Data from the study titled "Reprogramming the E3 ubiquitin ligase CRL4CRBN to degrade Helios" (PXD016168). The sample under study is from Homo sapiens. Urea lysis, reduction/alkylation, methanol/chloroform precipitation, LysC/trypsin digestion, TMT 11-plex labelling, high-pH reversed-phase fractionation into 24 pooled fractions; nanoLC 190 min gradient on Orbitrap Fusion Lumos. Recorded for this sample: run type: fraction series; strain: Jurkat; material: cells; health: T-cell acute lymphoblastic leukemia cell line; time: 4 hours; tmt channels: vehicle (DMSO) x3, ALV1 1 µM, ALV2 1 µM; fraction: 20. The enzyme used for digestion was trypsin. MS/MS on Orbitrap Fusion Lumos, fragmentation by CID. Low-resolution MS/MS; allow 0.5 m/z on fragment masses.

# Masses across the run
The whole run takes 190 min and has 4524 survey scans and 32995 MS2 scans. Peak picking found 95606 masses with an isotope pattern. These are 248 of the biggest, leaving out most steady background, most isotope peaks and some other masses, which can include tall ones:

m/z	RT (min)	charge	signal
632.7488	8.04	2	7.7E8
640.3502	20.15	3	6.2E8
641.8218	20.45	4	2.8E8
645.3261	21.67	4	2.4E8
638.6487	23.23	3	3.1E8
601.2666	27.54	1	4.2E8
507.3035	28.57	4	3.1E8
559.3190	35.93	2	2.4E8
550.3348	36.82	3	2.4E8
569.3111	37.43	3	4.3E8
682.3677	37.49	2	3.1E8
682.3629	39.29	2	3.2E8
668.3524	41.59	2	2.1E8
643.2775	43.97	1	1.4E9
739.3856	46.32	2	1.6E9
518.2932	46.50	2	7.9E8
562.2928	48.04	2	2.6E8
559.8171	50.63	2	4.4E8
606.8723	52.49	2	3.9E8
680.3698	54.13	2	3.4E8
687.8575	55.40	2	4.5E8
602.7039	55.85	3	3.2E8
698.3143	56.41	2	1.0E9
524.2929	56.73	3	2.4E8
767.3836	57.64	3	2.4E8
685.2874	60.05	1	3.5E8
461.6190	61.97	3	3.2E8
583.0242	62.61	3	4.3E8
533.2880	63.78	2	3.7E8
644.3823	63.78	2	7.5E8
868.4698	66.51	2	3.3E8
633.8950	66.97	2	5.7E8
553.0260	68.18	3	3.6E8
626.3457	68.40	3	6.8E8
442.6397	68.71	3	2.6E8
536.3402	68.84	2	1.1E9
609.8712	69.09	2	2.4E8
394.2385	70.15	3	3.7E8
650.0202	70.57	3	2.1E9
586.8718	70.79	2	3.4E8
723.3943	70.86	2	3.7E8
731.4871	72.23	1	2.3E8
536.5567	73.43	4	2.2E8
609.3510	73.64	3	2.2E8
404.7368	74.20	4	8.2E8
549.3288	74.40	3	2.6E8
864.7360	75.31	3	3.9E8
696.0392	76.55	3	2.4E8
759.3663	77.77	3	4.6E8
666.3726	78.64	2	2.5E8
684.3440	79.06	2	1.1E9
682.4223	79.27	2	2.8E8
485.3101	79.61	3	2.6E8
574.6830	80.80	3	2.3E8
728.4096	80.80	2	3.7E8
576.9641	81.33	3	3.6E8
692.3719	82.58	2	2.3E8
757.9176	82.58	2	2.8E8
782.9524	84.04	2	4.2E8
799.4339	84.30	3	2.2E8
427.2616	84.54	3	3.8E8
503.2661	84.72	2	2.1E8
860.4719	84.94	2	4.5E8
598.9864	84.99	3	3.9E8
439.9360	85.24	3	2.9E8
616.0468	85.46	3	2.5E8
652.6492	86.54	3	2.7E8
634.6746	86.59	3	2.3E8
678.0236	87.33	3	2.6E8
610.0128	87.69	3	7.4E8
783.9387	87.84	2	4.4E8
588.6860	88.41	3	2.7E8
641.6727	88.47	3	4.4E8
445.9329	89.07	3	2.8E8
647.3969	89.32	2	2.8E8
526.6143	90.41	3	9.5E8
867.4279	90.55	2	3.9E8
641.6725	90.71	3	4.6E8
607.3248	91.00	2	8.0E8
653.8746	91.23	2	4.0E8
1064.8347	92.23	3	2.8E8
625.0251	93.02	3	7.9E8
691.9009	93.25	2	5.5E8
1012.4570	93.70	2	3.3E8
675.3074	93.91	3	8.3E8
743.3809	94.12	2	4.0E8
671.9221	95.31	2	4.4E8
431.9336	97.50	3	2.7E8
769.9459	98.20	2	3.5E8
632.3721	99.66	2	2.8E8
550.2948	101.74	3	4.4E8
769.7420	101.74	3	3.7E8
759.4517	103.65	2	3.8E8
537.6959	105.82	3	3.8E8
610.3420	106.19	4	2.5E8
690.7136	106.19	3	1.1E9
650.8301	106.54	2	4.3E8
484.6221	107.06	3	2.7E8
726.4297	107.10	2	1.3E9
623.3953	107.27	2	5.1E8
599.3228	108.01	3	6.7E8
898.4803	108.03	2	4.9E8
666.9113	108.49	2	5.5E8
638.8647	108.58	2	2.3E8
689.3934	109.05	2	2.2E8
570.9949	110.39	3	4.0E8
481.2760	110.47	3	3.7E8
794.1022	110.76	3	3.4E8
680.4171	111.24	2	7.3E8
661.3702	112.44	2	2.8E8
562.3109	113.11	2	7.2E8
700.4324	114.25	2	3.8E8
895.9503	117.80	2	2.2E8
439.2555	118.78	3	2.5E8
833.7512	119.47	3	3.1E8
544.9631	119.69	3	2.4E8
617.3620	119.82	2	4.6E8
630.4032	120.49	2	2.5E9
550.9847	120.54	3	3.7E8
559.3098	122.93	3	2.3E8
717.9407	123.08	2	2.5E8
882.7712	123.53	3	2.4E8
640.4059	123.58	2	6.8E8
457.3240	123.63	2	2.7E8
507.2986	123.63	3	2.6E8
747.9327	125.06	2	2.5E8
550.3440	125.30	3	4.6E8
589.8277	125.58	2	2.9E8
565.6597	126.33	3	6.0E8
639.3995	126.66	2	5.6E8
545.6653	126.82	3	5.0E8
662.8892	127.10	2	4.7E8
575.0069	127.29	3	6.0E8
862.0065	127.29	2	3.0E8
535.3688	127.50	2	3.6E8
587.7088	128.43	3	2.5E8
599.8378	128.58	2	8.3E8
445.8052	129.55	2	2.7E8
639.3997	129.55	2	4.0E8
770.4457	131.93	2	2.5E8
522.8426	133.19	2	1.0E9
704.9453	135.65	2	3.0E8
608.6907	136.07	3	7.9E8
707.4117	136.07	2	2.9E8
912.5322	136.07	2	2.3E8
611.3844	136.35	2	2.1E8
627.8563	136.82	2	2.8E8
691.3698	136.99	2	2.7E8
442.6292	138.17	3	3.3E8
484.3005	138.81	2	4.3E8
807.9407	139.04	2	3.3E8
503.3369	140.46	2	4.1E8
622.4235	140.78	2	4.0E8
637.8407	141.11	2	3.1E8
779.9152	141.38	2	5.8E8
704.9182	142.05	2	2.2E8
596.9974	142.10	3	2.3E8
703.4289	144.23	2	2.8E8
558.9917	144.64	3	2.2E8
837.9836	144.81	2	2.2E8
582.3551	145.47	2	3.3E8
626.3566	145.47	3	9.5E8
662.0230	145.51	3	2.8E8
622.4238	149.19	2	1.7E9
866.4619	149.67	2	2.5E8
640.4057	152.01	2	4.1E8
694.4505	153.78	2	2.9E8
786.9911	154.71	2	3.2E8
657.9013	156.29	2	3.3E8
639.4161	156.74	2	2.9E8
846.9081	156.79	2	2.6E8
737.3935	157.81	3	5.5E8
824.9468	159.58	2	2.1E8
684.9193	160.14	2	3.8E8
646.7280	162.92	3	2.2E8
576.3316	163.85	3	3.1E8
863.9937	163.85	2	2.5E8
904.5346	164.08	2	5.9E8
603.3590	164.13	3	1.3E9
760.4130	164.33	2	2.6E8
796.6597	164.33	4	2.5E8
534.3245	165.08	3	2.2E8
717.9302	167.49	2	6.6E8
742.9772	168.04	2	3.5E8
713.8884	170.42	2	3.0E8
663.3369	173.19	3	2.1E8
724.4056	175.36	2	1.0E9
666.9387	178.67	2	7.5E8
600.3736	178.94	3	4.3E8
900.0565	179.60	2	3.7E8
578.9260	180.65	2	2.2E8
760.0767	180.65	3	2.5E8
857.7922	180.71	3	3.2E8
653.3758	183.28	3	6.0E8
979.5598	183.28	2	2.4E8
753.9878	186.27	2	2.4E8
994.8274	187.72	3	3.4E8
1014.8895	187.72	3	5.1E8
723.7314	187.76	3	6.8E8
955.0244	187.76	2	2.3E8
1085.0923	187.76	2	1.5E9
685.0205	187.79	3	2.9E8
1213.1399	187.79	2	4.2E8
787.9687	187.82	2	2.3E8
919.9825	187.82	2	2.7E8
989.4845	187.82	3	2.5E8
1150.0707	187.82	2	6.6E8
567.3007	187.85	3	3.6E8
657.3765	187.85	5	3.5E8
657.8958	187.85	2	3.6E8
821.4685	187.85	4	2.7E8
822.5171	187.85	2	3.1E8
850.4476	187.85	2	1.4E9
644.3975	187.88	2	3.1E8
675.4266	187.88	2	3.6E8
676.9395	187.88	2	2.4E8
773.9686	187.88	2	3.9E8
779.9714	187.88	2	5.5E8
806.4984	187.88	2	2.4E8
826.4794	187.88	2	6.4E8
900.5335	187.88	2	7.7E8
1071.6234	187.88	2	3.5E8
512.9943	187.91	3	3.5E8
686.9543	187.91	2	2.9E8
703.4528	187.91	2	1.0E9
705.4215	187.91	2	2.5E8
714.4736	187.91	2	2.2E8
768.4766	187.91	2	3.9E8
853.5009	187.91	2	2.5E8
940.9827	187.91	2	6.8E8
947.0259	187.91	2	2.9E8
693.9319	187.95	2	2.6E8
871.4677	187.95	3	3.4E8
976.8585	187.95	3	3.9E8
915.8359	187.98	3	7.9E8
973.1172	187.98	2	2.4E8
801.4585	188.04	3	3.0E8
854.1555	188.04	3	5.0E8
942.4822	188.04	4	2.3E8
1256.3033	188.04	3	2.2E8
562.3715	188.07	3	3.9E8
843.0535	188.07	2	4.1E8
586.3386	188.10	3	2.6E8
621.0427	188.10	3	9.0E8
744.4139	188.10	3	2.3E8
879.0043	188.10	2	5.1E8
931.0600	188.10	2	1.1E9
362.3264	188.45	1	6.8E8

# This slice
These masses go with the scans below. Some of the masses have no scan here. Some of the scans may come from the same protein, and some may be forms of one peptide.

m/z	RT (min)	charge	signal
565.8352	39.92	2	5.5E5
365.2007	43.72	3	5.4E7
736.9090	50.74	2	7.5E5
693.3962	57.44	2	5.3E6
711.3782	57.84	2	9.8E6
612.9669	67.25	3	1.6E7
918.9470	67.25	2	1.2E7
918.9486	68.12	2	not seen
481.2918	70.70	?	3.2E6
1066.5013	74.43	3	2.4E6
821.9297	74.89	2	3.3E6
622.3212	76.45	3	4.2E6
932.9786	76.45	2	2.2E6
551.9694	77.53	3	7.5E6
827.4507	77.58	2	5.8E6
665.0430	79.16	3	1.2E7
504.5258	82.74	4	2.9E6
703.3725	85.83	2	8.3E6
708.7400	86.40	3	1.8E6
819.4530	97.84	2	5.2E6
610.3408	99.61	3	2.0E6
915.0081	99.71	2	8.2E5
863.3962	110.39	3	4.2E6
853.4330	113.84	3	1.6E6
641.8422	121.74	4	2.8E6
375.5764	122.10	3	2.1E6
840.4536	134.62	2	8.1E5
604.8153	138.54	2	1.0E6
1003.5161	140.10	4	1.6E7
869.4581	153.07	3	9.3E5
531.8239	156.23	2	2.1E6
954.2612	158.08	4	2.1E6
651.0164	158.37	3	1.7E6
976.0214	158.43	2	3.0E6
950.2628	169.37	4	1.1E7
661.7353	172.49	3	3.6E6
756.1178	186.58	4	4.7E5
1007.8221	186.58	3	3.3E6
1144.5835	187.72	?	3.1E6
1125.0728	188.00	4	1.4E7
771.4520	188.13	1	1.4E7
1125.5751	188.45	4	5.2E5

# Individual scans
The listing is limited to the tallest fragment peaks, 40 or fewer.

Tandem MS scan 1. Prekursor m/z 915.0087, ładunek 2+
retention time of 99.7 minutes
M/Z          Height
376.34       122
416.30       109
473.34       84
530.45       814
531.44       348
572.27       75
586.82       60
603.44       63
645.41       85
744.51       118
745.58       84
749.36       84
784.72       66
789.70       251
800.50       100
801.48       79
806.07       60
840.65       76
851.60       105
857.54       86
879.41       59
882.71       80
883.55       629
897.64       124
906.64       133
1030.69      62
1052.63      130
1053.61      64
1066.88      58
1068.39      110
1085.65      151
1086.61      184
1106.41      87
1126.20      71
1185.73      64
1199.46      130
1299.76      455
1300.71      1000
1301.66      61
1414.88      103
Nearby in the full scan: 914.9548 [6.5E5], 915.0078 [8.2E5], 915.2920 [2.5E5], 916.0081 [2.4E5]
Peptide matches:
* (tmt)-ADGVVEGIDVN(deam)GPK(tmt) (prob. 0.99)
Protein: UBX domain-containing protein 7 (UBXN7, O94888)
Fragment annotation:
376.34: y1+
416.30: b2+
473.34: b3+ or y2+
530.45: y3+
531.44: y3+ 13C
572.27: b4+
645.41: y4+
744.51: y5+
800.50: b6+
857.54: b7+
1085.65: b9+
1299.76: b11+

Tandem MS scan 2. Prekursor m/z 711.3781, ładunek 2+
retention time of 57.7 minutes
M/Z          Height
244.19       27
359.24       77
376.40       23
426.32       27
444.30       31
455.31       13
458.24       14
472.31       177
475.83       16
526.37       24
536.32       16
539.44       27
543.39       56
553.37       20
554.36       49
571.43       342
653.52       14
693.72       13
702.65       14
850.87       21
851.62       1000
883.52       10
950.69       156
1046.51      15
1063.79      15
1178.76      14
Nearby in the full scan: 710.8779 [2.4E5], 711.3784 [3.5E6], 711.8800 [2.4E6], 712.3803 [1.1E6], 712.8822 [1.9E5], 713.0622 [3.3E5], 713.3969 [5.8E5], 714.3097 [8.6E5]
Peptide matches:
* NEDIVPTNYK(tmt) (prob. 0.99)
Protein: Peroxisomal membrane protein PMP34 (SLC25A17, O43808)
Fragment annotation:
244.19: b2+
359.24: b3+
376.40: y1+
426.32: y5++
444.30: a4+
455.31: b4-NH3+
472.31: b4+
539.44: y2+
543.39: a5+
553.37: b5-H2O+
554.36: b5-NH3+
571.43: b5+
653.52: y3+
851.62: y5+
883.52: b8+
950.69: y6+
1046.51: b9+

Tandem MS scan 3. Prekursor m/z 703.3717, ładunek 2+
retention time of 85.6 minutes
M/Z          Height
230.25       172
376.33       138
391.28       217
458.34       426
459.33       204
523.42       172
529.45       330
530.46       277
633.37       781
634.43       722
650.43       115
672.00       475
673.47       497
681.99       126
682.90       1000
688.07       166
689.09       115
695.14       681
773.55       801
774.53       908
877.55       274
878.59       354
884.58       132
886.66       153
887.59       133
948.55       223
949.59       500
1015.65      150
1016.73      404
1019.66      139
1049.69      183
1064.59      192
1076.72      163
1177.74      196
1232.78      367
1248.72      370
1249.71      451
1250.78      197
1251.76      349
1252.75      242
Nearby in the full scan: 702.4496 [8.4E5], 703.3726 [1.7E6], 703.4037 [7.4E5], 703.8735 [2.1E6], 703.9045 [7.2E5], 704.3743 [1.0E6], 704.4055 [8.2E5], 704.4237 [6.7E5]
Peptide matches:
* (tmt)-LDSLDIESER (prob. 0.90)
Protein: Kelch repeat and BTB domain-containing protein 7 (KBTBD7, Q8WVZ9)
Fragment annotation:
391.28: y3+
458.34: b2+
523.42: y9-H2O++
633.37: y5+
773.55: b5+
886.66: b6+
948.55: y8+
1015.65: b7+

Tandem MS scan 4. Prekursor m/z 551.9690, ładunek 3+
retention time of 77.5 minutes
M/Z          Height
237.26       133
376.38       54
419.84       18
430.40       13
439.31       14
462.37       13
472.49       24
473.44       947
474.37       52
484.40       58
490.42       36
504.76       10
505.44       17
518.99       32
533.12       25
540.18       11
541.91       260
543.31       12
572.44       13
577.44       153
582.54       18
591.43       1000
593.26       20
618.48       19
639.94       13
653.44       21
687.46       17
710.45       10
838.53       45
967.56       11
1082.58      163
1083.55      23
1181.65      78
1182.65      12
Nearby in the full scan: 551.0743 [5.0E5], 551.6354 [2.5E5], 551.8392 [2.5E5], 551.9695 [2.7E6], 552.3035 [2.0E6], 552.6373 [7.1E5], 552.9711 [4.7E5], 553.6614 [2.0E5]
Peptide matches:
* (tmt)-LM(ox)YGQEDVPK(tmt) (prob. 0.99)
Protein: Large ribosomal subunit protein mL45 (MRPL45, Q9BRJ2)
Fragment annotation:
237.26: y2++
376.38: y1+
472.49: b2-H2O+
473.44: y2+
474.37: y2+ 13C
484.40: b6++
490.42: b2+
533.12: b7-H2O++
541.91: b7++
572.44: y3+
591.43: b8++
653.44: b3+
687.46: y4+
710.45: b4+
838.53: b5+
967.56: b6+
1082.58: b7+
1083.55: b7+ 13C
1181.65: b8+
1182.65: b8+ 13C

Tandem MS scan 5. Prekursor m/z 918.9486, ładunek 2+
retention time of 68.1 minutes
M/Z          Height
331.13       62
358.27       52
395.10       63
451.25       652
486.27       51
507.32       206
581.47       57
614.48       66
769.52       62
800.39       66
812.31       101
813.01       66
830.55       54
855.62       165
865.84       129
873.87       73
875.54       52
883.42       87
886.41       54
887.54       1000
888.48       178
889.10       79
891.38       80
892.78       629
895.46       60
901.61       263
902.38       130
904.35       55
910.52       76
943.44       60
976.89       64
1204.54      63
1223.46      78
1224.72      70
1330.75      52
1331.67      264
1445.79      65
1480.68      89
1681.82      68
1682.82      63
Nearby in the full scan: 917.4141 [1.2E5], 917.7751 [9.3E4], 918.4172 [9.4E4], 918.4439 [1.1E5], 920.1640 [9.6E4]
Peptide matches:
* (tmt)-QGAQWAALC(cam)DSSSAR (prob. 0.90)
Protein: T-cell surface glycoprotein CD5 (CD5, P06127)
Fragment annotation:
358.27: b1+
486.27: b3+
507.32: y5+
614.48: b4+
800.39: b5+
895.46: y8+
1223.46: y11+
1330.75: b10+

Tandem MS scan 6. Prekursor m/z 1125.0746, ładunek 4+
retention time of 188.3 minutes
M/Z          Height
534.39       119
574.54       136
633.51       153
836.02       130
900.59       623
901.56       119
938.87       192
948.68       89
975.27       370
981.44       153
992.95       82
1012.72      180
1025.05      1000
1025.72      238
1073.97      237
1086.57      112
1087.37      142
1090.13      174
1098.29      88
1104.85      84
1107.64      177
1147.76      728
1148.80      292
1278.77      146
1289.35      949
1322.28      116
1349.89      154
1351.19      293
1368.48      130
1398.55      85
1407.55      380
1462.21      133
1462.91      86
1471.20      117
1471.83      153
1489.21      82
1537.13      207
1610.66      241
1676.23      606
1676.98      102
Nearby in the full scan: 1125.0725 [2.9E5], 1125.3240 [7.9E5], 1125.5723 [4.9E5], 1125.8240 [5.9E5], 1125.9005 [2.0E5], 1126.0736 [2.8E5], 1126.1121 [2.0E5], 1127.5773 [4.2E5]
Peptide matches:
* (tmt)-EGPEGANLFIYHLPQEFGDQDLLQMFMPFGNVVSAK(tmt) (prob. 0.90)
Protein: CUGBP Elav-like family member 1 (CELF1, Q92879)
Fragment annotation:
534.39: y3+
574.54: y9++
633.51: y4+
836.02: b13++
948.68: b15++
1086.57: b17++
1147.76: y9+
1148.80: y9+ 13C
1278.77: y10+
1398.55: b23-H2O++
1407.55: b23++
1471.20: b24++ or y24++
1537.13: b25++
1610.66: b26++
1676.23: b27++

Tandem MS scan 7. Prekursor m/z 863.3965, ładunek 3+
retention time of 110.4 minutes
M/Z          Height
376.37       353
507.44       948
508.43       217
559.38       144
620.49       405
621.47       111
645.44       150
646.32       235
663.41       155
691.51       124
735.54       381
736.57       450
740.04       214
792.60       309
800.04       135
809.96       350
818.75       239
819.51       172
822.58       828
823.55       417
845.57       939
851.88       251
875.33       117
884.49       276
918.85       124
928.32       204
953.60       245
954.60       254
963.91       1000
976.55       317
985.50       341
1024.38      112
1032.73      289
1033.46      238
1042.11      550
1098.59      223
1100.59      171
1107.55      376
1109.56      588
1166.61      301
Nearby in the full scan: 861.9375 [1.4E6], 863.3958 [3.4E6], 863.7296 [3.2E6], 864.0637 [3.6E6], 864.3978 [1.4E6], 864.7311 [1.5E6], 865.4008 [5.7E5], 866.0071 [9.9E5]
Peptide matches:
* QENPGHPGGAGGGEQDFMSDLMK(tmt) (prob. 0.90)
Protein: Amyloid beta A4 precursor protein-binding family B member 1-interacting protein (APBB1IP, Q7Z5R6)
Fragment annotation:
376.37: y1+
507.44: y2+
508.43: y2+ 13C
620.49: y3+
621.47: y3+ 13C
645.44: b6-H2O+
646.32: b6-NH3+
663.41: b6+
735.54: y4+
740.04: y20+++
818.75: b17++
822.58: y5+
823.55: y5+ 13C
953.60: y6+
954.60: y17-H2O++
963.91: y17++
1100.59: y7+

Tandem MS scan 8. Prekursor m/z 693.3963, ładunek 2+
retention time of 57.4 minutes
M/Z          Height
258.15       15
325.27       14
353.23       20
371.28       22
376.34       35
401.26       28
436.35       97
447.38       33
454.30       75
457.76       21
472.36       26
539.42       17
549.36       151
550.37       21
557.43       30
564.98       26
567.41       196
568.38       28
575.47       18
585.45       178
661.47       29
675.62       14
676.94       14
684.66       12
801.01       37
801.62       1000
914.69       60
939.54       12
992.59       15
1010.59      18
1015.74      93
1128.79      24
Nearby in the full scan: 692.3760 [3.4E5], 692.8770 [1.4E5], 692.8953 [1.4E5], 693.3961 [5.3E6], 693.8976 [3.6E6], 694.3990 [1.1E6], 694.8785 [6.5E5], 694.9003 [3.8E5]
Peptide matches:
* EQITLPEQAK(tmt) (prob. 0.99)
Protein: UBX domain-containing protein 7 (UBXN7, O94888)
Fragment annotation:
353.23: b3-H2O+
371.28: b3+
376.34: y1+
401.26: y5++
447.38: y2+
454.30: b4-H2O+
457.76: y6++
472.36: b4+
564.98: y8++
567.41: b5-H2O+
575.47: y3+
585.45: b5+
801.62: y5+
914.69: y6+
939.54: b8+
992.59: b9-H2O+
1010.59: b9+
1015.74: y7+
1128.79: y8+

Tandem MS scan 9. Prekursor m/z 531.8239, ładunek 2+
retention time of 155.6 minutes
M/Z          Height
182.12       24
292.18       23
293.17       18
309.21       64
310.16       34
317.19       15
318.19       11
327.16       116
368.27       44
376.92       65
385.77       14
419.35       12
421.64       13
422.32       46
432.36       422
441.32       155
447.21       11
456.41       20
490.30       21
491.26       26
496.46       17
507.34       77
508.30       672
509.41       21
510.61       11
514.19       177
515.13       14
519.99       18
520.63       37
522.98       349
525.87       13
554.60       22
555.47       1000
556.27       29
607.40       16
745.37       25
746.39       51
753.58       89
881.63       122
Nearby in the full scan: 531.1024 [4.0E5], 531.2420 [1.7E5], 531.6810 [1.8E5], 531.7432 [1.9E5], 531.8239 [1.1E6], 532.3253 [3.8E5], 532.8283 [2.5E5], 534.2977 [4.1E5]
Peptide matches: unidentified

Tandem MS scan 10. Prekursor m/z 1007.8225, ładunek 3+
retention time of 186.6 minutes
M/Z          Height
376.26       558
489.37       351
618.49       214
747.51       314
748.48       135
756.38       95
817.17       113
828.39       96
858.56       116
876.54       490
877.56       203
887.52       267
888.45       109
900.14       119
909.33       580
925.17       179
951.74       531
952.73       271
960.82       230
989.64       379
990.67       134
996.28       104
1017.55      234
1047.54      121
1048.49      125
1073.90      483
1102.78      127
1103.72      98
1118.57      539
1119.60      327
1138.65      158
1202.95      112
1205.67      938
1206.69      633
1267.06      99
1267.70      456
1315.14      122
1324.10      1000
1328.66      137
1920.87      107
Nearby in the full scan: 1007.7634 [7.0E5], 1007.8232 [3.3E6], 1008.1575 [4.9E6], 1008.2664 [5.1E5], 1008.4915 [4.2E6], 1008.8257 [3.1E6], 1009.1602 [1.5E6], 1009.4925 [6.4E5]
Peptide matches:
* (tmt)-YYAEMC(cam)ASPDQSDTALLEEELK(tmt) (prob. 0.99)
Protein: Glucose 1,6-bisphosphate synthase (PGM2L1, Q6PCE3)
Fragment annotation:
376.26: y1+
489.37: y2+
618.49: y3+
747.51: y4+
748.48: y4+ 13C
756.38: b4+
817.17: b12++
858.56: y5-H2O+
876.54: y5+
877.56: y5+ 13C
887.52: b5+
888.45: b5+ 13C
900.14: y14-H2O++
909.33: y14++
925.17: b14++
951.74: b15-H2O++
960.82: b15++
989.64: y6+
990.67: y6+ 13C
1047.54: b6+
1073.90: b17++
1102.78: y7+
1103.72: y7+ 13C
1118.57: b7+
1119.60: b7+ 13C
1202.95: b19++
1205.67: b8+
1206.69: b8+ 13C
1267.06: b20++
1315.14: y21++

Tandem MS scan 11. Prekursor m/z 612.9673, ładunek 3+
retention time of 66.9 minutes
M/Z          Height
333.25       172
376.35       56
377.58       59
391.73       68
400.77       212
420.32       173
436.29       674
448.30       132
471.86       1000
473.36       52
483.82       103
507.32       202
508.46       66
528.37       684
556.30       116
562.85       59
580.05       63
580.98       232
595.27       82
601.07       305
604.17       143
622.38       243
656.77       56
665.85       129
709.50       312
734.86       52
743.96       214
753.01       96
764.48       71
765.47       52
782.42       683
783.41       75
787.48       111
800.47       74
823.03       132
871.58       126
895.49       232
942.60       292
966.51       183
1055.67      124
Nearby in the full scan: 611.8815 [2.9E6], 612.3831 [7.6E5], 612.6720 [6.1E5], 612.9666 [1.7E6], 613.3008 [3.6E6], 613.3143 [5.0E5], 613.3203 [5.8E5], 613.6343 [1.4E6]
The same neutral mass as scan 5, at another charge. Recurring here: that scan's b5+, y5+ and y8+.
Peptide matches:
* (tmt)-QGAQWAALC(cam)DSSSAR (prob. 0.99)
Protein: T-cell surface glycoprotein CD5 (CD5, P06127)
Fragment annotation:
333.25: y3+
391.73: y7++
400.77: b5++
420.32: y4+
436.29: b6++
448.30: y8++
471.86: b7++
483.82: y9++
507.32: y5+
508.46: y5+ 13C
528.37: b8++
622.38: y6+
665.85: b10++
709.50: b11++
743.96: b12-H2O++
753.01: b12++
764.48: y7-H2O+
782.42: y7+
787.48: b13-H2O++
800.47: b5+
823.03: b14-H2O++
871.58: b6+
895.49: y8+
942.60: b7+
966.51: y9+
1055.67: b8+

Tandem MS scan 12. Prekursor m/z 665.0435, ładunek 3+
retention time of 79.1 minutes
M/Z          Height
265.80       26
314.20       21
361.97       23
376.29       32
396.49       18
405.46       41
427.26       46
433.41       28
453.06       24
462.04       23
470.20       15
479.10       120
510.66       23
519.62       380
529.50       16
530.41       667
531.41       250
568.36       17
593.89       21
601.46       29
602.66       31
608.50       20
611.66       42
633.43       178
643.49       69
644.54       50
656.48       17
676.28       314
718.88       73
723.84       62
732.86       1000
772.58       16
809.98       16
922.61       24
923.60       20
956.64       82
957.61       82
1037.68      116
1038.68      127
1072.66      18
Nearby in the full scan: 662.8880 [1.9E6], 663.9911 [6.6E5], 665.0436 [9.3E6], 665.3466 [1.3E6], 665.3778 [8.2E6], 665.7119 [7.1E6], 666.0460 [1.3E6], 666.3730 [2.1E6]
Peptide matches:
* (tmt)-QLHNSLDPSELPGK(tmt) (prob. 0.99)
Protein: Leucine zipper protein 1 (LUZP1, Q86V48)
Fragment annotation:
265.80: y3++
361.97: b4++
376.29: y1+
405.46: b5++
433.41: y2+
462.04: b6++
479.10: y7++
519.62: b7++
530.41: y3+
531.41: y3+ 13C
608.50: b3+
611.66: b9++
643.49: y4+
676.28: b10++
732.86: b11++
772.58: y5+
922.61: b6+
956.64: y7+
1037.68: b7+

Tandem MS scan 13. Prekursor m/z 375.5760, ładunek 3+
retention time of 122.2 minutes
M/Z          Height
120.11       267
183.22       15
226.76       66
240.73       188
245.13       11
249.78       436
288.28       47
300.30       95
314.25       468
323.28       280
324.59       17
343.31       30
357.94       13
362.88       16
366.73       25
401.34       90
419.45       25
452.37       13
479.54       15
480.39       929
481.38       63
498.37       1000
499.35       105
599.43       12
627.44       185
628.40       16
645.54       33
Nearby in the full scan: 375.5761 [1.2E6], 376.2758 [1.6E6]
Peptide matches:
* (tmt)-LHFPLLR (prob. 0.99)
Protein: Ankyrin repeat and SOCS box protein 6 (ASB6, Q9NWX5)
Fragment annotation:
120.11: Imm-F
240.73: b2++
249.78: y4++
288.28: y2+
314.25: b3++
323.28: y5++
343.31: b1+
401.34: y3+
419.45: b5++
480.39: b2+
498.37: y4+
499.35: y4+ 13C
627.44: b3+
628.40: b3+ 13C
645.54: y5+

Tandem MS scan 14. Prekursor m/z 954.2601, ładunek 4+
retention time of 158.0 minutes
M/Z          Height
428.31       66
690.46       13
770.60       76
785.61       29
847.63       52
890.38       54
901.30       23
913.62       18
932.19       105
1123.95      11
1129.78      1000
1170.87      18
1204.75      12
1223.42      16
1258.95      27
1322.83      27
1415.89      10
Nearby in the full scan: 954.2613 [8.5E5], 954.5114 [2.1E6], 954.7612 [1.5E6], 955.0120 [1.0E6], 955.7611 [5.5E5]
Peptide matches:
* (tmt)-TVM(ox)IPGPQLK(tmt)PEEEYEEAQGEAQK(tmt)PQLA (prob. 0.90)
Protein: Large ribosomal subunit protein mL45 (MRPL45, Q9BRJ2)
Fragment annotation:
428.31: y4+
690.46: b4+
770.60: b10++
785.61: y5+
913.62: y6+
1129.78: b24+++
1258.95: b18++
1322.83: b19++

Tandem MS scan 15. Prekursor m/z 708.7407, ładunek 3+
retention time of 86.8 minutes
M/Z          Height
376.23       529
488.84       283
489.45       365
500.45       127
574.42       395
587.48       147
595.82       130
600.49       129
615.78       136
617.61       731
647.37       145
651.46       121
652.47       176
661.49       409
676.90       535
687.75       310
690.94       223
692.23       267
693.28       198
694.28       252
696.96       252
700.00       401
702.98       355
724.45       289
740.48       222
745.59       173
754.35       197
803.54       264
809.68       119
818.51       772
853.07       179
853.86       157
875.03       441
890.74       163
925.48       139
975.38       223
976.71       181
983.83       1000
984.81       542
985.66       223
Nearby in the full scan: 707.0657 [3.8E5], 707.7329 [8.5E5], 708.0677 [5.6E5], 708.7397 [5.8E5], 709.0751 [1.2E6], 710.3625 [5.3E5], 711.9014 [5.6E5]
Peptide matches:
* (tmt)-K(tmt)YPEGNSSWQIK(tmt) (prob. 0.99)
Protein: F-box only protein 30 (FBXO30, Q8TB52)
Fragment annotation:
376.23: y1+
488.84: b4++
489.45: y2+ or y6++
574.42: b6++
587.48: b1+
600.49: y3-NH3+
617.61: y3+
652.47: b8-H2O++
661.49: b8++
687.75: y10++
702.98: prec-H2O+++
745.59: b9-H2O++
754.35: b9++
803.54: y4+
809.68: b10-H2O++
818.51: b10++
875.03: b11++
890.74: y5+
976.71: b4+

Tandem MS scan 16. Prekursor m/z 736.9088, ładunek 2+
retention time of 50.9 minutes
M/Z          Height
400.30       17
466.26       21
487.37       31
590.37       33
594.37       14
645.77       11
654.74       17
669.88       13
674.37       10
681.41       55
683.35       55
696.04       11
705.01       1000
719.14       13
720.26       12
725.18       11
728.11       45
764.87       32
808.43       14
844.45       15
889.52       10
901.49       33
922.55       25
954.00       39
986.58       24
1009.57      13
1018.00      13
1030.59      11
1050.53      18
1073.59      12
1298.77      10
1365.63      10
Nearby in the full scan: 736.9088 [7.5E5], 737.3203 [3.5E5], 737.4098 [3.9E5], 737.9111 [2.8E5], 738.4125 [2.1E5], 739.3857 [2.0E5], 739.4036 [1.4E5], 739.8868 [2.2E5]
Peptide matches:
* (tmt)-GLSPAM(ox)SPALQR (prob. 0.90)
Protein: Splicing factor ESS-2 homolog (ESS2, Q96DF8)
Fragment annotation:
728.11: prec-H2O++
1298.77: b11+

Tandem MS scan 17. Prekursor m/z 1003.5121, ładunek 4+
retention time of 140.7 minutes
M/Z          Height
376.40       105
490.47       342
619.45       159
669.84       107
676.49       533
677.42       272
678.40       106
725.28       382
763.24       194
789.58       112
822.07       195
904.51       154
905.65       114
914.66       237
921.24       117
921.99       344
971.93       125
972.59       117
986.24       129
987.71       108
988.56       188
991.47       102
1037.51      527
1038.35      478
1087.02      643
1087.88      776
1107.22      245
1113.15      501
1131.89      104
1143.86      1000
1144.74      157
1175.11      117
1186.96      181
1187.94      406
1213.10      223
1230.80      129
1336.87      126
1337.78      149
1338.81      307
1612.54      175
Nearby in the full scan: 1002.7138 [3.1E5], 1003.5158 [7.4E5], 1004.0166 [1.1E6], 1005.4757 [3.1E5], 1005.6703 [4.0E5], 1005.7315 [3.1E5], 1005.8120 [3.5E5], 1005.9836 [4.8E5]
Peptide matches:
* (tmt)-LIAASSRPN(deam)QASSEGQFVVLSSSQSEESDLGEGGK(tmt) (prob. 0.20)
* (tmt)-LIAASSRPNQASSEGQ(deam)FVVLSSSQSEESDLGEGGK(tmt) (prob. 0.10)
* (tmt)-LIAASSRPNQ(deam)ASSEGQFVVLSSSQSEESDLGEGGK(tmt) (prob. 0.05)
The fragments leave the site open.
Protein: DCC-interacting protein 13-alpha (APPL1, Q9UKG1), if the peptide is right
Fragment annotation, taking the likeliest candidate:
376.40: y1+
490.47: y3+
619.45: y4+
676.49: y5+
677.42: y5+ 13C
789.58: y6+
822.07: b14++
904.51: y7+
905.65: y7+ 13C
914.66: b16++
991.47: y8+
1037.51: b18++
1087.02: b19++
1143.86: b20++
1230.80: b22++
1336.87: y11+ or y24++

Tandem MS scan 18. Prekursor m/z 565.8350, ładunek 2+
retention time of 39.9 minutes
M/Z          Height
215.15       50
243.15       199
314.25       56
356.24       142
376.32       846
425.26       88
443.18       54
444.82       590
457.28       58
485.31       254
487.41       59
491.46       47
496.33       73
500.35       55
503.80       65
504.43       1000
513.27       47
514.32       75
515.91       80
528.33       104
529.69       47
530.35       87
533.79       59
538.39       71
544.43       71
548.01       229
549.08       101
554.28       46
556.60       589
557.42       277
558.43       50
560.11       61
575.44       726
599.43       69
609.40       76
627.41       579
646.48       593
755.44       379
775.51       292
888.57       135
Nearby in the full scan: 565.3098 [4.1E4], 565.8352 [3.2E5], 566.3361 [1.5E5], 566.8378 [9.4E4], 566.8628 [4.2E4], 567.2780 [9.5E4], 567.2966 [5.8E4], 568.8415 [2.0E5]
Peptide matches:
* LELEAAQK(tmt) (prob. 0.99)
Protein: Importin subunit beta-1 (KPNB1, Q14974)
Fragment annotation:
215.15: a2+
243.15: b2+
356.24: b3+
376.32: y1+
444.82: y6++
457.28: a4+
485.31: b4+
487.41: y2-NH3+
500.35: y7-H2O++
504.43: y2+
528.33: a5+
538.39: b5-H2O+
556.60: prec-H2O++
575.44: y3+
599.43: a6+
609.40: b6-H2O+
627.41: b6+
646.48: y4+
755.44: b7+
775.51: y5+
888.57: y6+

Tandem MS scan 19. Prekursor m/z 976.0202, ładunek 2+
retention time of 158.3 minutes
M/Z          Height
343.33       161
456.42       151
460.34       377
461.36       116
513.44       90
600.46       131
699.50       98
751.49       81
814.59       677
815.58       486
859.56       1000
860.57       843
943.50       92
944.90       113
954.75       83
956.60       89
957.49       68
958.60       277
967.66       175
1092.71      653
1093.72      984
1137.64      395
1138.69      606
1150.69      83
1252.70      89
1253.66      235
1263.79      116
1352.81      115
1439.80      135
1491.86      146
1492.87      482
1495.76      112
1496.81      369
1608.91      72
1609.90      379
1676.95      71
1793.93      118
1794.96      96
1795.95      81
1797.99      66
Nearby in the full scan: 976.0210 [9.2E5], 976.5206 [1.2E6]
Peptide matches:
* (tmt)-LLGSVDYDGINDAITR (prob. 0.99)
Protein: Phosphatidylinositol 4-phosphate 3-kinase C2 domain-containing subunit beta (PIK3C2B, O00750)
Fragment annotation:
343.33: b1+
456.42: b2+
460.34: y4+
461.36: y4+ 13C
513.44: b3+
600.46: b4+
699.50: b5+
814.59: b6+
859.56: y8+
956.60: y9-H2O+
1092.71: b8+
1137.64: y10+
1252.70: y11+
1491.86: b12+
1495.76: y14+
1608.91: y15+

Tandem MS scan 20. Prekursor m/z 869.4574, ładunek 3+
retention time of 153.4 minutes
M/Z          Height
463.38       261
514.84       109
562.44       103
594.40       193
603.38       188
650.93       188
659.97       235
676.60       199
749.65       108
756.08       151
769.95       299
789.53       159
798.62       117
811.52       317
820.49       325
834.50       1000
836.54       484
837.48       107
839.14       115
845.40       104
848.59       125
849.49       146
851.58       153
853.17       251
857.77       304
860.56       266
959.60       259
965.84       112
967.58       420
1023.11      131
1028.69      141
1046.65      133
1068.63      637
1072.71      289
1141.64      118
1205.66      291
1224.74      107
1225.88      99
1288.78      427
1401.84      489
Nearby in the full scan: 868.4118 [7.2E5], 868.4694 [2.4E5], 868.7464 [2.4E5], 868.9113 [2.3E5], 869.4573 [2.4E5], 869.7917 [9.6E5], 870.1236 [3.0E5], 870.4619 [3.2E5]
Peptide matches:
* (tmt)-LETSEAVSLELHTMC(cam)NVSK(tmt) (prob. 0.99)
Protein: E3 ubiquitin-protein ligase TRIM38 (TRIM38, O00635)
Fragment annotation:
463.38: y2+
562.44: y3+
603.38: y8++
650.93: y9-H2O++
659.97: y9++
676.60: y4+
769.95: b12++
789.53: b5+
811.52: b13-H2O++
820.49: b13++
836.54: y5+
837.48: y5+ 13C
860.56: b6+
959.60: b7+
967.58: y6+
1023.11: b16++
1028.69: b8-H2O+
1046.65: b8+
1068.63: y7+
1072.71: b17++
1205.66: y8+
1288.78: b10+
1401.84: b11+

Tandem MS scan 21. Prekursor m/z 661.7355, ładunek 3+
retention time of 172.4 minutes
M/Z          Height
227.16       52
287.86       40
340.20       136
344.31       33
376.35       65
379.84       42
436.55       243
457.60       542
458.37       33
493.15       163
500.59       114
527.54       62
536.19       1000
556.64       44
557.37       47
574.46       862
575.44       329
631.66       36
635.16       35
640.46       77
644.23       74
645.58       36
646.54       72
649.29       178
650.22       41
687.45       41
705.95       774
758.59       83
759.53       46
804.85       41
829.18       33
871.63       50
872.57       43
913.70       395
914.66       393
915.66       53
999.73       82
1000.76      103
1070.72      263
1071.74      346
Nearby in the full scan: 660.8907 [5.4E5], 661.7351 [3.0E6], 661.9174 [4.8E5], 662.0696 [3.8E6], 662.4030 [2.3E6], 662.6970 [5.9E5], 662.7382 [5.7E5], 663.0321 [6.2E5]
Peptide matches:
* (tmt)-GAVSTLLQAPELPTK(tmt) (prob. 0.99)
Protein: Tyrosine-protein kinase ABL1 (ABL1, P00519)
Fragment annotation:
287.86: y3++
340.20: b2-H2O+
344.31: y4++
376.35: y1+
436.55: b7++
457.60: y6++
493.15: y7++
500.59: b8++
536.19: b9++
574.46: y3+
575.44: y3+ 13C
645.58: b5+
649.29: b11++
687.45: y4+
758.59: b6+
759.53: b6+ 13C
871.63: b7+
913.70: y6+
999.73: b8+
1070.72: b9+

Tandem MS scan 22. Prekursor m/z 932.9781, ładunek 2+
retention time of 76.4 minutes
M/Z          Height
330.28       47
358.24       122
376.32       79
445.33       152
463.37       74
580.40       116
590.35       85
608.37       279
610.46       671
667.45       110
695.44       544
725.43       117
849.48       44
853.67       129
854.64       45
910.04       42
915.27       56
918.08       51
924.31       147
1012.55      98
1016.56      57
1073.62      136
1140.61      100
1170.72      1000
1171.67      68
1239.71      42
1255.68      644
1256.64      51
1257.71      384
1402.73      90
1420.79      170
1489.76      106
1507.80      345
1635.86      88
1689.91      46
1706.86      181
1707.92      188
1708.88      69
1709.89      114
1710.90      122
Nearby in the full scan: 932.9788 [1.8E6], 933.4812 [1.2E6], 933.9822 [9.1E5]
Peptide matches:
* (tmt)-QSYSPGYQDFSK(tmt) (prob. 0.99)
Protein: Centrosomal protein of 85 kDa-like (CEP85L, Q5SZL2)
Fragment annotation:
330.28: a1+
358.24: b1+
376.32: y1+
445.33: b2+
463.37: y2+
580.40: a3+
590.35: b3-H2O+
608.37: b3+
610.46: y3+
667.45: a4+
695.44: b4+
725.43: y4+
849.48: b6+
853.67: y5+
854.64: y5+ 13C
924.31: prec-H2O++
1012.55: b7+
1016.56: y6+
1073.62: y7+
1140.61: b8+
1170.72: y8+
1171.67: y8+ 13C
1239.71: y9-H2O+
1255.68: b9+
1256.64: b9+ 13C
1257.71: y9+
1402.73: b10+
1420.79: y10+
1489.76: b11+
1507.80: y11+

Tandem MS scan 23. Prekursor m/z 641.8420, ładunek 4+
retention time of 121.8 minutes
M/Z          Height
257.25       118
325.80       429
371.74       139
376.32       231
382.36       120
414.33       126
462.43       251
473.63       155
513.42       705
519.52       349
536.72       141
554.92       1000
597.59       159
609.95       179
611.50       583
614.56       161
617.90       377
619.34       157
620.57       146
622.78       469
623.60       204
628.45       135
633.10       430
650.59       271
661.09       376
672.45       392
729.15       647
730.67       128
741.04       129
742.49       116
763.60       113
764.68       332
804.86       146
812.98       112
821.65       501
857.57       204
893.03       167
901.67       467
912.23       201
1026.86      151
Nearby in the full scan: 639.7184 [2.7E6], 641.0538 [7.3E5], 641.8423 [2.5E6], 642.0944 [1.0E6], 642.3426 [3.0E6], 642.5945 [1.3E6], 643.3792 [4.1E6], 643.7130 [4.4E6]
Peptide matches:
* (tmt)-IAVHLC(cam)NALVC(cam)QVDNDHK(tmt) (prob. 0.99)
Protein: Protein zer-1 homolog (ZER1, Q7Z7L7)
Fragment annotation:
257.25: y2++ or b3++
325.80: b4++
371.74: y4++
376.32: y1+
382.36: b5++
414.33: b2+
462.43: b6++
513.42: y2+ or b3+
519.52: b7++
554.92: b8++
611.50: b9++
622.78: y8++
628.45: y3+
650.59: b4+
661.09: b10++
672.45: y9++
729.15: y10++
730.67: b17+++
741.04: b11++
742.49: y4+
763.60: b5+
764.68: y11++
804.86: b12++
821.65: y12++
857.57: y5+
901.67: y13++
912.23: b14++
1026.86: y15++ or b16++

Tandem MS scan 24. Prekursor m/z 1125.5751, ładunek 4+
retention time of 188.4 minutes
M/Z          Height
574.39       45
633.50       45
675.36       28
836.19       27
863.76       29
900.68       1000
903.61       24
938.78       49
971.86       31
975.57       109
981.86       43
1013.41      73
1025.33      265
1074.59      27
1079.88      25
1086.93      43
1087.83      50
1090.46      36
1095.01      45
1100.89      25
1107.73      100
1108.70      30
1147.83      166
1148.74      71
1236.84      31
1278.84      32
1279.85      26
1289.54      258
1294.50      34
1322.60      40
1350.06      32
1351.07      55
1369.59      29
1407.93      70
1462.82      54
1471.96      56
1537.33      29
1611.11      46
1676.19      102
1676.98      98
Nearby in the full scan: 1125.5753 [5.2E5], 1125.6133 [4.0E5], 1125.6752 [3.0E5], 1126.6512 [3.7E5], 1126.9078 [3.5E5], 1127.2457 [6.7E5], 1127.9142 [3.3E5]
Peptide matches:
* (tmt)-EGPEGAN(deam)LFIYHLPQEFGDQDLLQMFMPFGNVVSAK(tmt) picked at isotope +1 (prob. 0.40)
* (tmt)-EGPEGANLFIYHLPQEFGDQDLLQMFMPFGNVVSAK(tmt) picked at isotope +2 (prob. 0.35)
* (tmt)-EGPEGANLFIYHLPQ(deam)EFGDQDLLQMFMPFGNVVSAK(tmt) picked at isotope +1 (prob. 0.10)
* (tmt)-EGPEGANLFIYHLPQEFGDQ(deam)DLLQMFMPFGNVVSAK(tmt) picked at isotope +1 (prob. 0.05)
The extra dalton could be deamidation or an isotope peak.
Protein: CUGBP Elav-like family member 1 (CELF1, Q92879)
Fragment annotation, taking the likeliest candidate:
574.39: y9++
633.50: y4+
903.61: y7+
1147.83: y9+
1148.74: y9+ 13C
1278.84: y10+
1279.85: y10+ 13C
1351.07: b22++
1471.96: b24++
1537.33: b25++
1611.11: b26++
1676.19: b27++

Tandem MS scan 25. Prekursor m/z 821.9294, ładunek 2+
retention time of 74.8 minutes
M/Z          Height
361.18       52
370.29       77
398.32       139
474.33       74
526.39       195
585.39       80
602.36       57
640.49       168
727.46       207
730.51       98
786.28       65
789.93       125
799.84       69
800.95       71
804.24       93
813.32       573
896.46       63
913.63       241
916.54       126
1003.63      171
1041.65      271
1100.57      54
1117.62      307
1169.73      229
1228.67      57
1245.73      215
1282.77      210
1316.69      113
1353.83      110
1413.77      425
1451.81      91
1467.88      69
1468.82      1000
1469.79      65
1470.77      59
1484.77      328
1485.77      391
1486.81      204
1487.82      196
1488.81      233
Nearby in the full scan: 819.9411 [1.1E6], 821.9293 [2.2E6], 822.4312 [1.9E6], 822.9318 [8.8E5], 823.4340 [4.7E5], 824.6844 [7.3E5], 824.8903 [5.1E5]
Peptide matches:
* (tmt)-PAQNSWQQLADR (prob. 0.99)
Protein: Kelch repeat and BTB domain-containing protein 7 (KBTBD7, Q8WVZ9) (or a close relative)
Fragment annotation:
361.18: y3+
370.29: a2+
398.32: b2+
474.33: y4+
526.39: b3+
585.39: y5-NH3+
602.36: y5+
640.49: b4+
727.46: b5+
730.51: y6+
813.32: prec-H2O++
896.46: b6-NH3+
913.63: b6+
916.54: y7+
1003.63: y8+
1041.65: b7+
1100.57: y9-NH3+
1117.62: y9+
1169.73: b8+
1228.67: y10-NH3+
1245.73: y10+
1282.77: b9+
1316.69: y11+
1353.83: b10+
1451.81: b11-NH3+
1468.82: b11+
1469.79: b11+ 13C

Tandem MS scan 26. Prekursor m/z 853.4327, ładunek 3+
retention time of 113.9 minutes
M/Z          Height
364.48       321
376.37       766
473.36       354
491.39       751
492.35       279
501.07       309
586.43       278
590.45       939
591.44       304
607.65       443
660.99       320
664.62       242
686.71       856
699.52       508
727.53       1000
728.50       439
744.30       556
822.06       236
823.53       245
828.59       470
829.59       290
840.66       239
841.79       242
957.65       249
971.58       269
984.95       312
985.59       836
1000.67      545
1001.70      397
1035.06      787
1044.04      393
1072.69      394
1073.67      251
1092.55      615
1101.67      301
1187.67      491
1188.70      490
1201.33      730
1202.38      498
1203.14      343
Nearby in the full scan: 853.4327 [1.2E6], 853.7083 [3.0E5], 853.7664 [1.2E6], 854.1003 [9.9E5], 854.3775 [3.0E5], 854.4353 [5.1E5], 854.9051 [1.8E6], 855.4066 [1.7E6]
Peptide matches:
* (tmt)-QDLLEEDDSAGGVC(cam)LHVDK(tmt) (prob. 0.99)
Protein: CREB/ATF bZIP transcription factor (CREBZF, Q9NS37)
Fragment annotation:
364.48: y4++
376.37: y1+
473.36: b2+
491.39: y2+
492.35: y2+ 13C
501.07: y6++
586.43: b3+
590.45: y3+
591.44: y3+ 13C
607.65: y9++
664.62: b10-H2O++
686.71: y11++
699.52: b4+
727.53: y4+
728.50: y4+ 13C
744.30: y12++
823.53: y5-NH3+
828.59: b5+
829.59: b5+ 13C
840.66: y5+
957.65: b6+
984.95: b16++
1000.67: y6+
1001.70: y6+ 13C
1072.69: b7+
1073.67: b7+ 13C
1187.67: b8+

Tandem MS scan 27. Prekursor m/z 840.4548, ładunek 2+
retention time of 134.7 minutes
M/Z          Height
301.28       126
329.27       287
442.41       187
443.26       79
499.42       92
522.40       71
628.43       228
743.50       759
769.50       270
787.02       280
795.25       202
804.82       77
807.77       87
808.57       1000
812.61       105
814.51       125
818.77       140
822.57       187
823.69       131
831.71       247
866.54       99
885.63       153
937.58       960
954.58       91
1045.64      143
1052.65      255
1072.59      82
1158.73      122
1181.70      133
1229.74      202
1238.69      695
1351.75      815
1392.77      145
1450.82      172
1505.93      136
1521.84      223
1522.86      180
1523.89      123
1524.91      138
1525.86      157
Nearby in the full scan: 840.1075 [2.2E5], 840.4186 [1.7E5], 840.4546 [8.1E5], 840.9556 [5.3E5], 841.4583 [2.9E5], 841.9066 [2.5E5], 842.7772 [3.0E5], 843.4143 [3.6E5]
Peptide matches:
* (tmt)-VIGEDAAC(cam)IAYIR (prob. 0.99)
Protein: Calcium/calmodulin-dependent protein kinase type II subunit gamma (CAMK2G, Q13555) (or a close relative)
Fragment annotation:
301.28: a1+
329.27: b1+
442.41: b2+
499.42: b3+
522.40: y4+
628.43: b4+
743.50: b5+
814.51: b6+
831.71: prec-H2O++
866.54: y7+
885.63: b7+
937.58: y8+
1045.64: b8+
1052.65: y9+
1158.73: b9+
1181.70: y10+
1229.74: b10+
1238.69: y11+
1351.75: y12+
1392.77: b11+
1505.93: b12+

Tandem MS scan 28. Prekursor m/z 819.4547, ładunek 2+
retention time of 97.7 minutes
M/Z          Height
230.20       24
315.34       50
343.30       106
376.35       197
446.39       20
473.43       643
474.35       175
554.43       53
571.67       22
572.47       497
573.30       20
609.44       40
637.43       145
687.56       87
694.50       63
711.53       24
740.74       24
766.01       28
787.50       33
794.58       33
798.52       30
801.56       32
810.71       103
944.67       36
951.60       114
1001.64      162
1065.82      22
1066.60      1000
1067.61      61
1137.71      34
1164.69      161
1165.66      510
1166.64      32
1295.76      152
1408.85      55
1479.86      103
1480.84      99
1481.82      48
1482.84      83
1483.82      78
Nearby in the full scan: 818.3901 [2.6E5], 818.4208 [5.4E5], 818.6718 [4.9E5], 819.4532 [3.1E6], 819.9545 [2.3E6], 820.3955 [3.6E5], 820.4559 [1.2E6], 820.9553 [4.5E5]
Relative to scan 4, the neutral mass is about 15.99 Da lighter. Recurring here: that scan's y1+, y2+, y3+ and y4+. Shifted by that mass: that scan's b2+ to 474.35, b3+ to 637.43, b4+ to 694.50, b6+ to 951.60, b7+ to 1066.60.
Peptide matches:
* (tmt)-LMYGQEDVPK(tmt) (prob. 0.99)
Protein: Large ribosomal subunit protein mL45 (MRPL45, Q9BRJ2)
Fragment annotation:
315.34: a1+
343.30: b1+
376.35: y1+
446.39: a2+
473.43: y2+
474.35: b2+
554.43: y3-H2O+
572.47: y3+
573.30: y3+ 13C
609.44: a3+
637.43: b3+
687.56: y4+
694.50: b4+
794.58: a5+
798.52: y5-H2O+
810.71: prec-H2O++
944.67: y6+
951.60: b6+
1001.64: y7+
1066.60: b7+
1067.61: b7+ 13C
1137.71: a8+
1164.69: y8+
1165.66: b8+
1166.64: b8+ 13C
1295.76: y9+

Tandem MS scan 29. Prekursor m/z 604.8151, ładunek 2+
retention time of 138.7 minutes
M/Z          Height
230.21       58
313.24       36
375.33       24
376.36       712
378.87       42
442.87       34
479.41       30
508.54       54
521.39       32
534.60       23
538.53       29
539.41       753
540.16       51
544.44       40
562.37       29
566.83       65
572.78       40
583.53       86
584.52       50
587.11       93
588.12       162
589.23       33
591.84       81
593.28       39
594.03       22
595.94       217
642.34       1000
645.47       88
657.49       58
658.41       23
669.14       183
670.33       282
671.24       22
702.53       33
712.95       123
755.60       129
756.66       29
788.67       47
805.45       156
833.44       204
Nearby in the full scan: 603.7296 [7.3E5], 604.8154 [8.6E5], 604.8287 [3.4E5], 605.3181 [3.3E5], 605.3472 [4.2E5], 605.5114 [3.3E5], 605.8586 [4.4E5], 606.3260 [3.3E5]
Peptide matches: unknown

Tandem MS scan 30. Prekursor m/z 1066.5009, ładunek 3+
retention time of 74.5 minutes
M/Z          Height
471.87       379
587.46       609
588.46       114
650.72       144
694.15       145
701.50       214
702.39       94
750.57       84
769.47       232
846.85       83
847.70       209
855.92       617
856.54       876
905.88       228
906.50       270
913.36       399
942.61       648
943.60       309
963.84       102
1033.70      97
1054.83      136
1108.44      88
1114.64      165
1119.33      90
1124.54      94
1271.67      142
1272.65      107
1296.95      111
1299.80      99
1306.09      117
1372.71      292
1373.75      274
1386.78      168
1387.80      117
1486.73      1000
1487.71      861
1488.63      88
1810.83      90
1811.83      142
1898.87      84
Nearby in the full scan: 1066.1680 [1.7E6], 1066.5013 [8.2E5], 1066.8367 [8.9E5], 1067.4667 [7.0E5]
Peptide matches: unassigned

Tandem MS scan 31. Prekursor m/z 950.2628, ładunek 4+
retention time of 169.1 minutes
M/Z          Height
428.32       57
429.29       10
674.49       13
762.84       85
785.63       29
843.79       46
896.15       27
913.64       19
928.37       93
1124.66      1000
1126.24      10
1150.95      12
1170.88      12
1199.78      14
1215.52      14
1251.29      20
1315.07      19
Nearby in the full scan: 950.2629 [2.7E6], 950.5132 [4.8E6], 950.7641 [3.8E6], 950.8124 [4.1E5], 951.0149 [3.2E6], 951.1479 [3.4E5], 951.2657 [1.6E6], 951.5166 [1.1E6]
Relative to scan 14, this peptide measures about 15.99 Da lighter. The peaks in common include that scan's y4+, y5+ and y6+. Moved by the same mass, divided by the ion's charge: that scan's b4+ to 674.49, b10++ to 762.84, b24+++ to 1124.66.
Peptide matches:
* (tmt)-TVMIPGPQLK(tmt)PEEEYEEAQGEAQK(tmt)PQLA (prob. 0.90)
Protein: Large ribosomal subunit protein mL45 (MRPL45, Q9BRJ2)
Fragment annotation:
428.32: y4+
429.29: y4+ 13C
674.49: b4+
762.84: b10++
785.63: y5+
896.15: y14++
913.64: y6+
1124.66: b24+++

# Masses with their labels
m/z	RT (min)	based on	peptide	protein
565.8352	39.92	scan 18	LELEAAQK(tmt)	KPNB1
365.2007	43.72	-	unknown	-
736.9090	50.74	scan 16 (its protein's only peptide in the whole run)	(tmt)-GLSPAM(ox)SPALQR	ESS2 (rests on one peptide)
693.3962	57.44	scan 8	EQITLPEQAK(tmt)	UBXN7
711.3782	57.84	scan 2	NEDIVPTNYK(tmt)	SLC25A17
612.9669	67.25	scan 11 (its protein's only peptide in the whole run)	(tmt)-QGAQWAALC(cam)DSSSAR	CD5 (rests on one peptide)
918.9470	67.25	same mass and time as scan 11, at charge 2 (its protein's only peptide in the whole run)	(tmt)-QGAQWAALC(cam)DSSSAR	CD5 (rests on one peptide)
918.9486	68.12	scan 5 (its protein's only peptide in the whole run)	(tmt)-QGAQWAALC(cam)DSSSAR	CD5 (rests on one peptide)
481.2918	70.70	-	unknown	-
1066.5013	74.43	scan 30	unknown	-
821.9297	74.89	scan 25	(tmt)-PAQNSWQQLADR	KBTBD7 (or a close relative)
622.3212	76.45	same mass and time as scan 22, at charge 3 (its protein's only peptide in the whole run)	(tmt)-QSYSPGYQDFSK(tmt)	CEP85L (rests on one peptide)
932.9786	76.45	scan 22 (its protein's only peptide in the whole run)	(tmt)-QSYSPGYQDFSK(tmt)	CEP85L (rests on one peptide)
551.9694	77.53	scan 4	(tmt)-LM(ox)YGQEDVPK(tmt)	MRPL45
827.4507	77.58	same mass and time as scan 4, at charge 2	(tmt)-LM(ox)YGQEDVPK(tmt)	MRPL45
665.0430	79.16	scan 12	(tmt)-QLHNSLDPSELPGK(tmt)	LUZP1
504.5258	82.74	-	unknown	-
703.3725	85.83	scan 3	(tmt)-LDSLDIESER	KBTBD7
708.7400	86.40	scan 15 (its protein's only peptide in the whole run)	(tmt)-K(tmt)YPEGNSSWQIK(tmt)	FBXO30 (rests on one peptide)
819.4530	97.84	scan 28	(tmt)-LMYGQEDVPK(tmt)	MRPL45
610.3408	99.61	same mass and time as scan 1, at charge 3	(tmt)-ADGVVEGIDVN(deam)GPK(tmt)	UBXN7
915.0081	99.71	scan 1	(tmt)-ADGVVEGIDVN(deam)GPK(tmt)	UBXN7
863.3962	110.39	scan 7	QENPGHPGGAGGGEQDFMSDLMK(tmt)	APBB1IP
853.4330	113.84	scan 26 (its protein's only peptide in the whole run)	(tmt)-QDLLEEDDSAGGVC(cam)LHVDK(tmt)	CREBZF (rests on one peptide)
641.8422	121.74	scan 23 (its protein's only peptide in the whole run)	(tmt)-IAVHLC(cam)NALVC(cam)QVDNDHK(tmt)	ZER1 (rests on one peptide)
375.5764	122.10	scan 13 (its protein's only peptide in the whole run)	(tmt)-LHFPLLR	ASB6 (rests on one peptide)
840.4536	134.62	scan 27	(tmt)-VIGEDAAC(cam)IAYIR	CAMK2G (or a close relative)
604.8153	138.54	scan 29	unknown	-
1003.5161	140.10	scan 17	(tmt)-LIAASSRPN(deam)QASSEGQFVVLSSSQSEESDLGEGGK(tmt) (only a guess)	APPL1, if the peptide is right
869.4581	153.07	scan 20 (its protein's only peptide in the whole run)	(tmt)-LETSEAVSLELHTMC(cam)NVSK(tmt)	TRIM38 (rests on one peptide)
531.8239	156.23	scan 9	unknown	-
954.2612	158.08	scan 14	(tmt)-TVM(ox)IPGPQLK(tmt)PEEEYEEAQGEAQK(tmt)PQLA	MRPL45
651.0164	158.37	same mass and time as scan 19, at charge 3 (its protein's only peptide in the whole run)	(tmt)-LLGSVDYDGINDAITR	PIK3C2B (rests on one peptide)
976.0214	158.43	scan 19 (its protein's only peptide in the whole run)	(tmt)-LLGSVDYDGINDAITR	PIK3C2B (rests on one peptide)
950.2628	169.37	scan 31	(tmt)-TVMIPGPQLK(tmt)PEEEYEEAQGEAQK(tmt)PQLA	MRPL45
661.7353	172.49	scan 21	(tmt)-GAVSTLLQAPELPTK(tmt)	ABL1
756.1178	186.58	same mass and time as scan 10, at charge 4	(tmt)-YYAEMC(cam)ASPDQSDTALLEEELK(tmt)	PGM2L1
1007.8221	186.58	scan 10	(tmt)-YYAEMC(cam)ASPDQSDTALLEEELK(tmt)	PGM2L1
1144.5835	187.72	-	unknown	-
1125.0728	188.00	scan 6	(tmt)-EGPEGANLFIYHLPQEFGDQDLLQMFMPFGNVVSAK(tmt)	CELF1
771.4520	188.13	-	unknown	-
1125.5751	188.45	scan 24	(tmt)-EGPEGAN(deam)LFIYHLPQEFGDQDLLQMFMPFGNVVSAK(tmt) picked at isotope +1 (uncertain)	CELF1

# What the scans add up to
- Scans 1 and 8: 2 peptides of UBX domain-containing protein 7 (UBXN7, O94888). These scans cover residues 399-412 and 425-434 of its 489 residues.
- Scans 3 and 25: 2 peptides of Kelch repeat and BTB domain-containing protein 7 (KBTBD7, Q8WVZ9). These scans cover residues 228-237 and 410-421 of its 684 residues. 1 of the peptides could also come from a close relative.
- Scans 4, 14, 28 and 31: 2 peptides of Large ribosomal subunit protein mL45 (MRPL45, Q9BRJ2). These scans cover residues 231-240 and 279-306 of its 306 residues.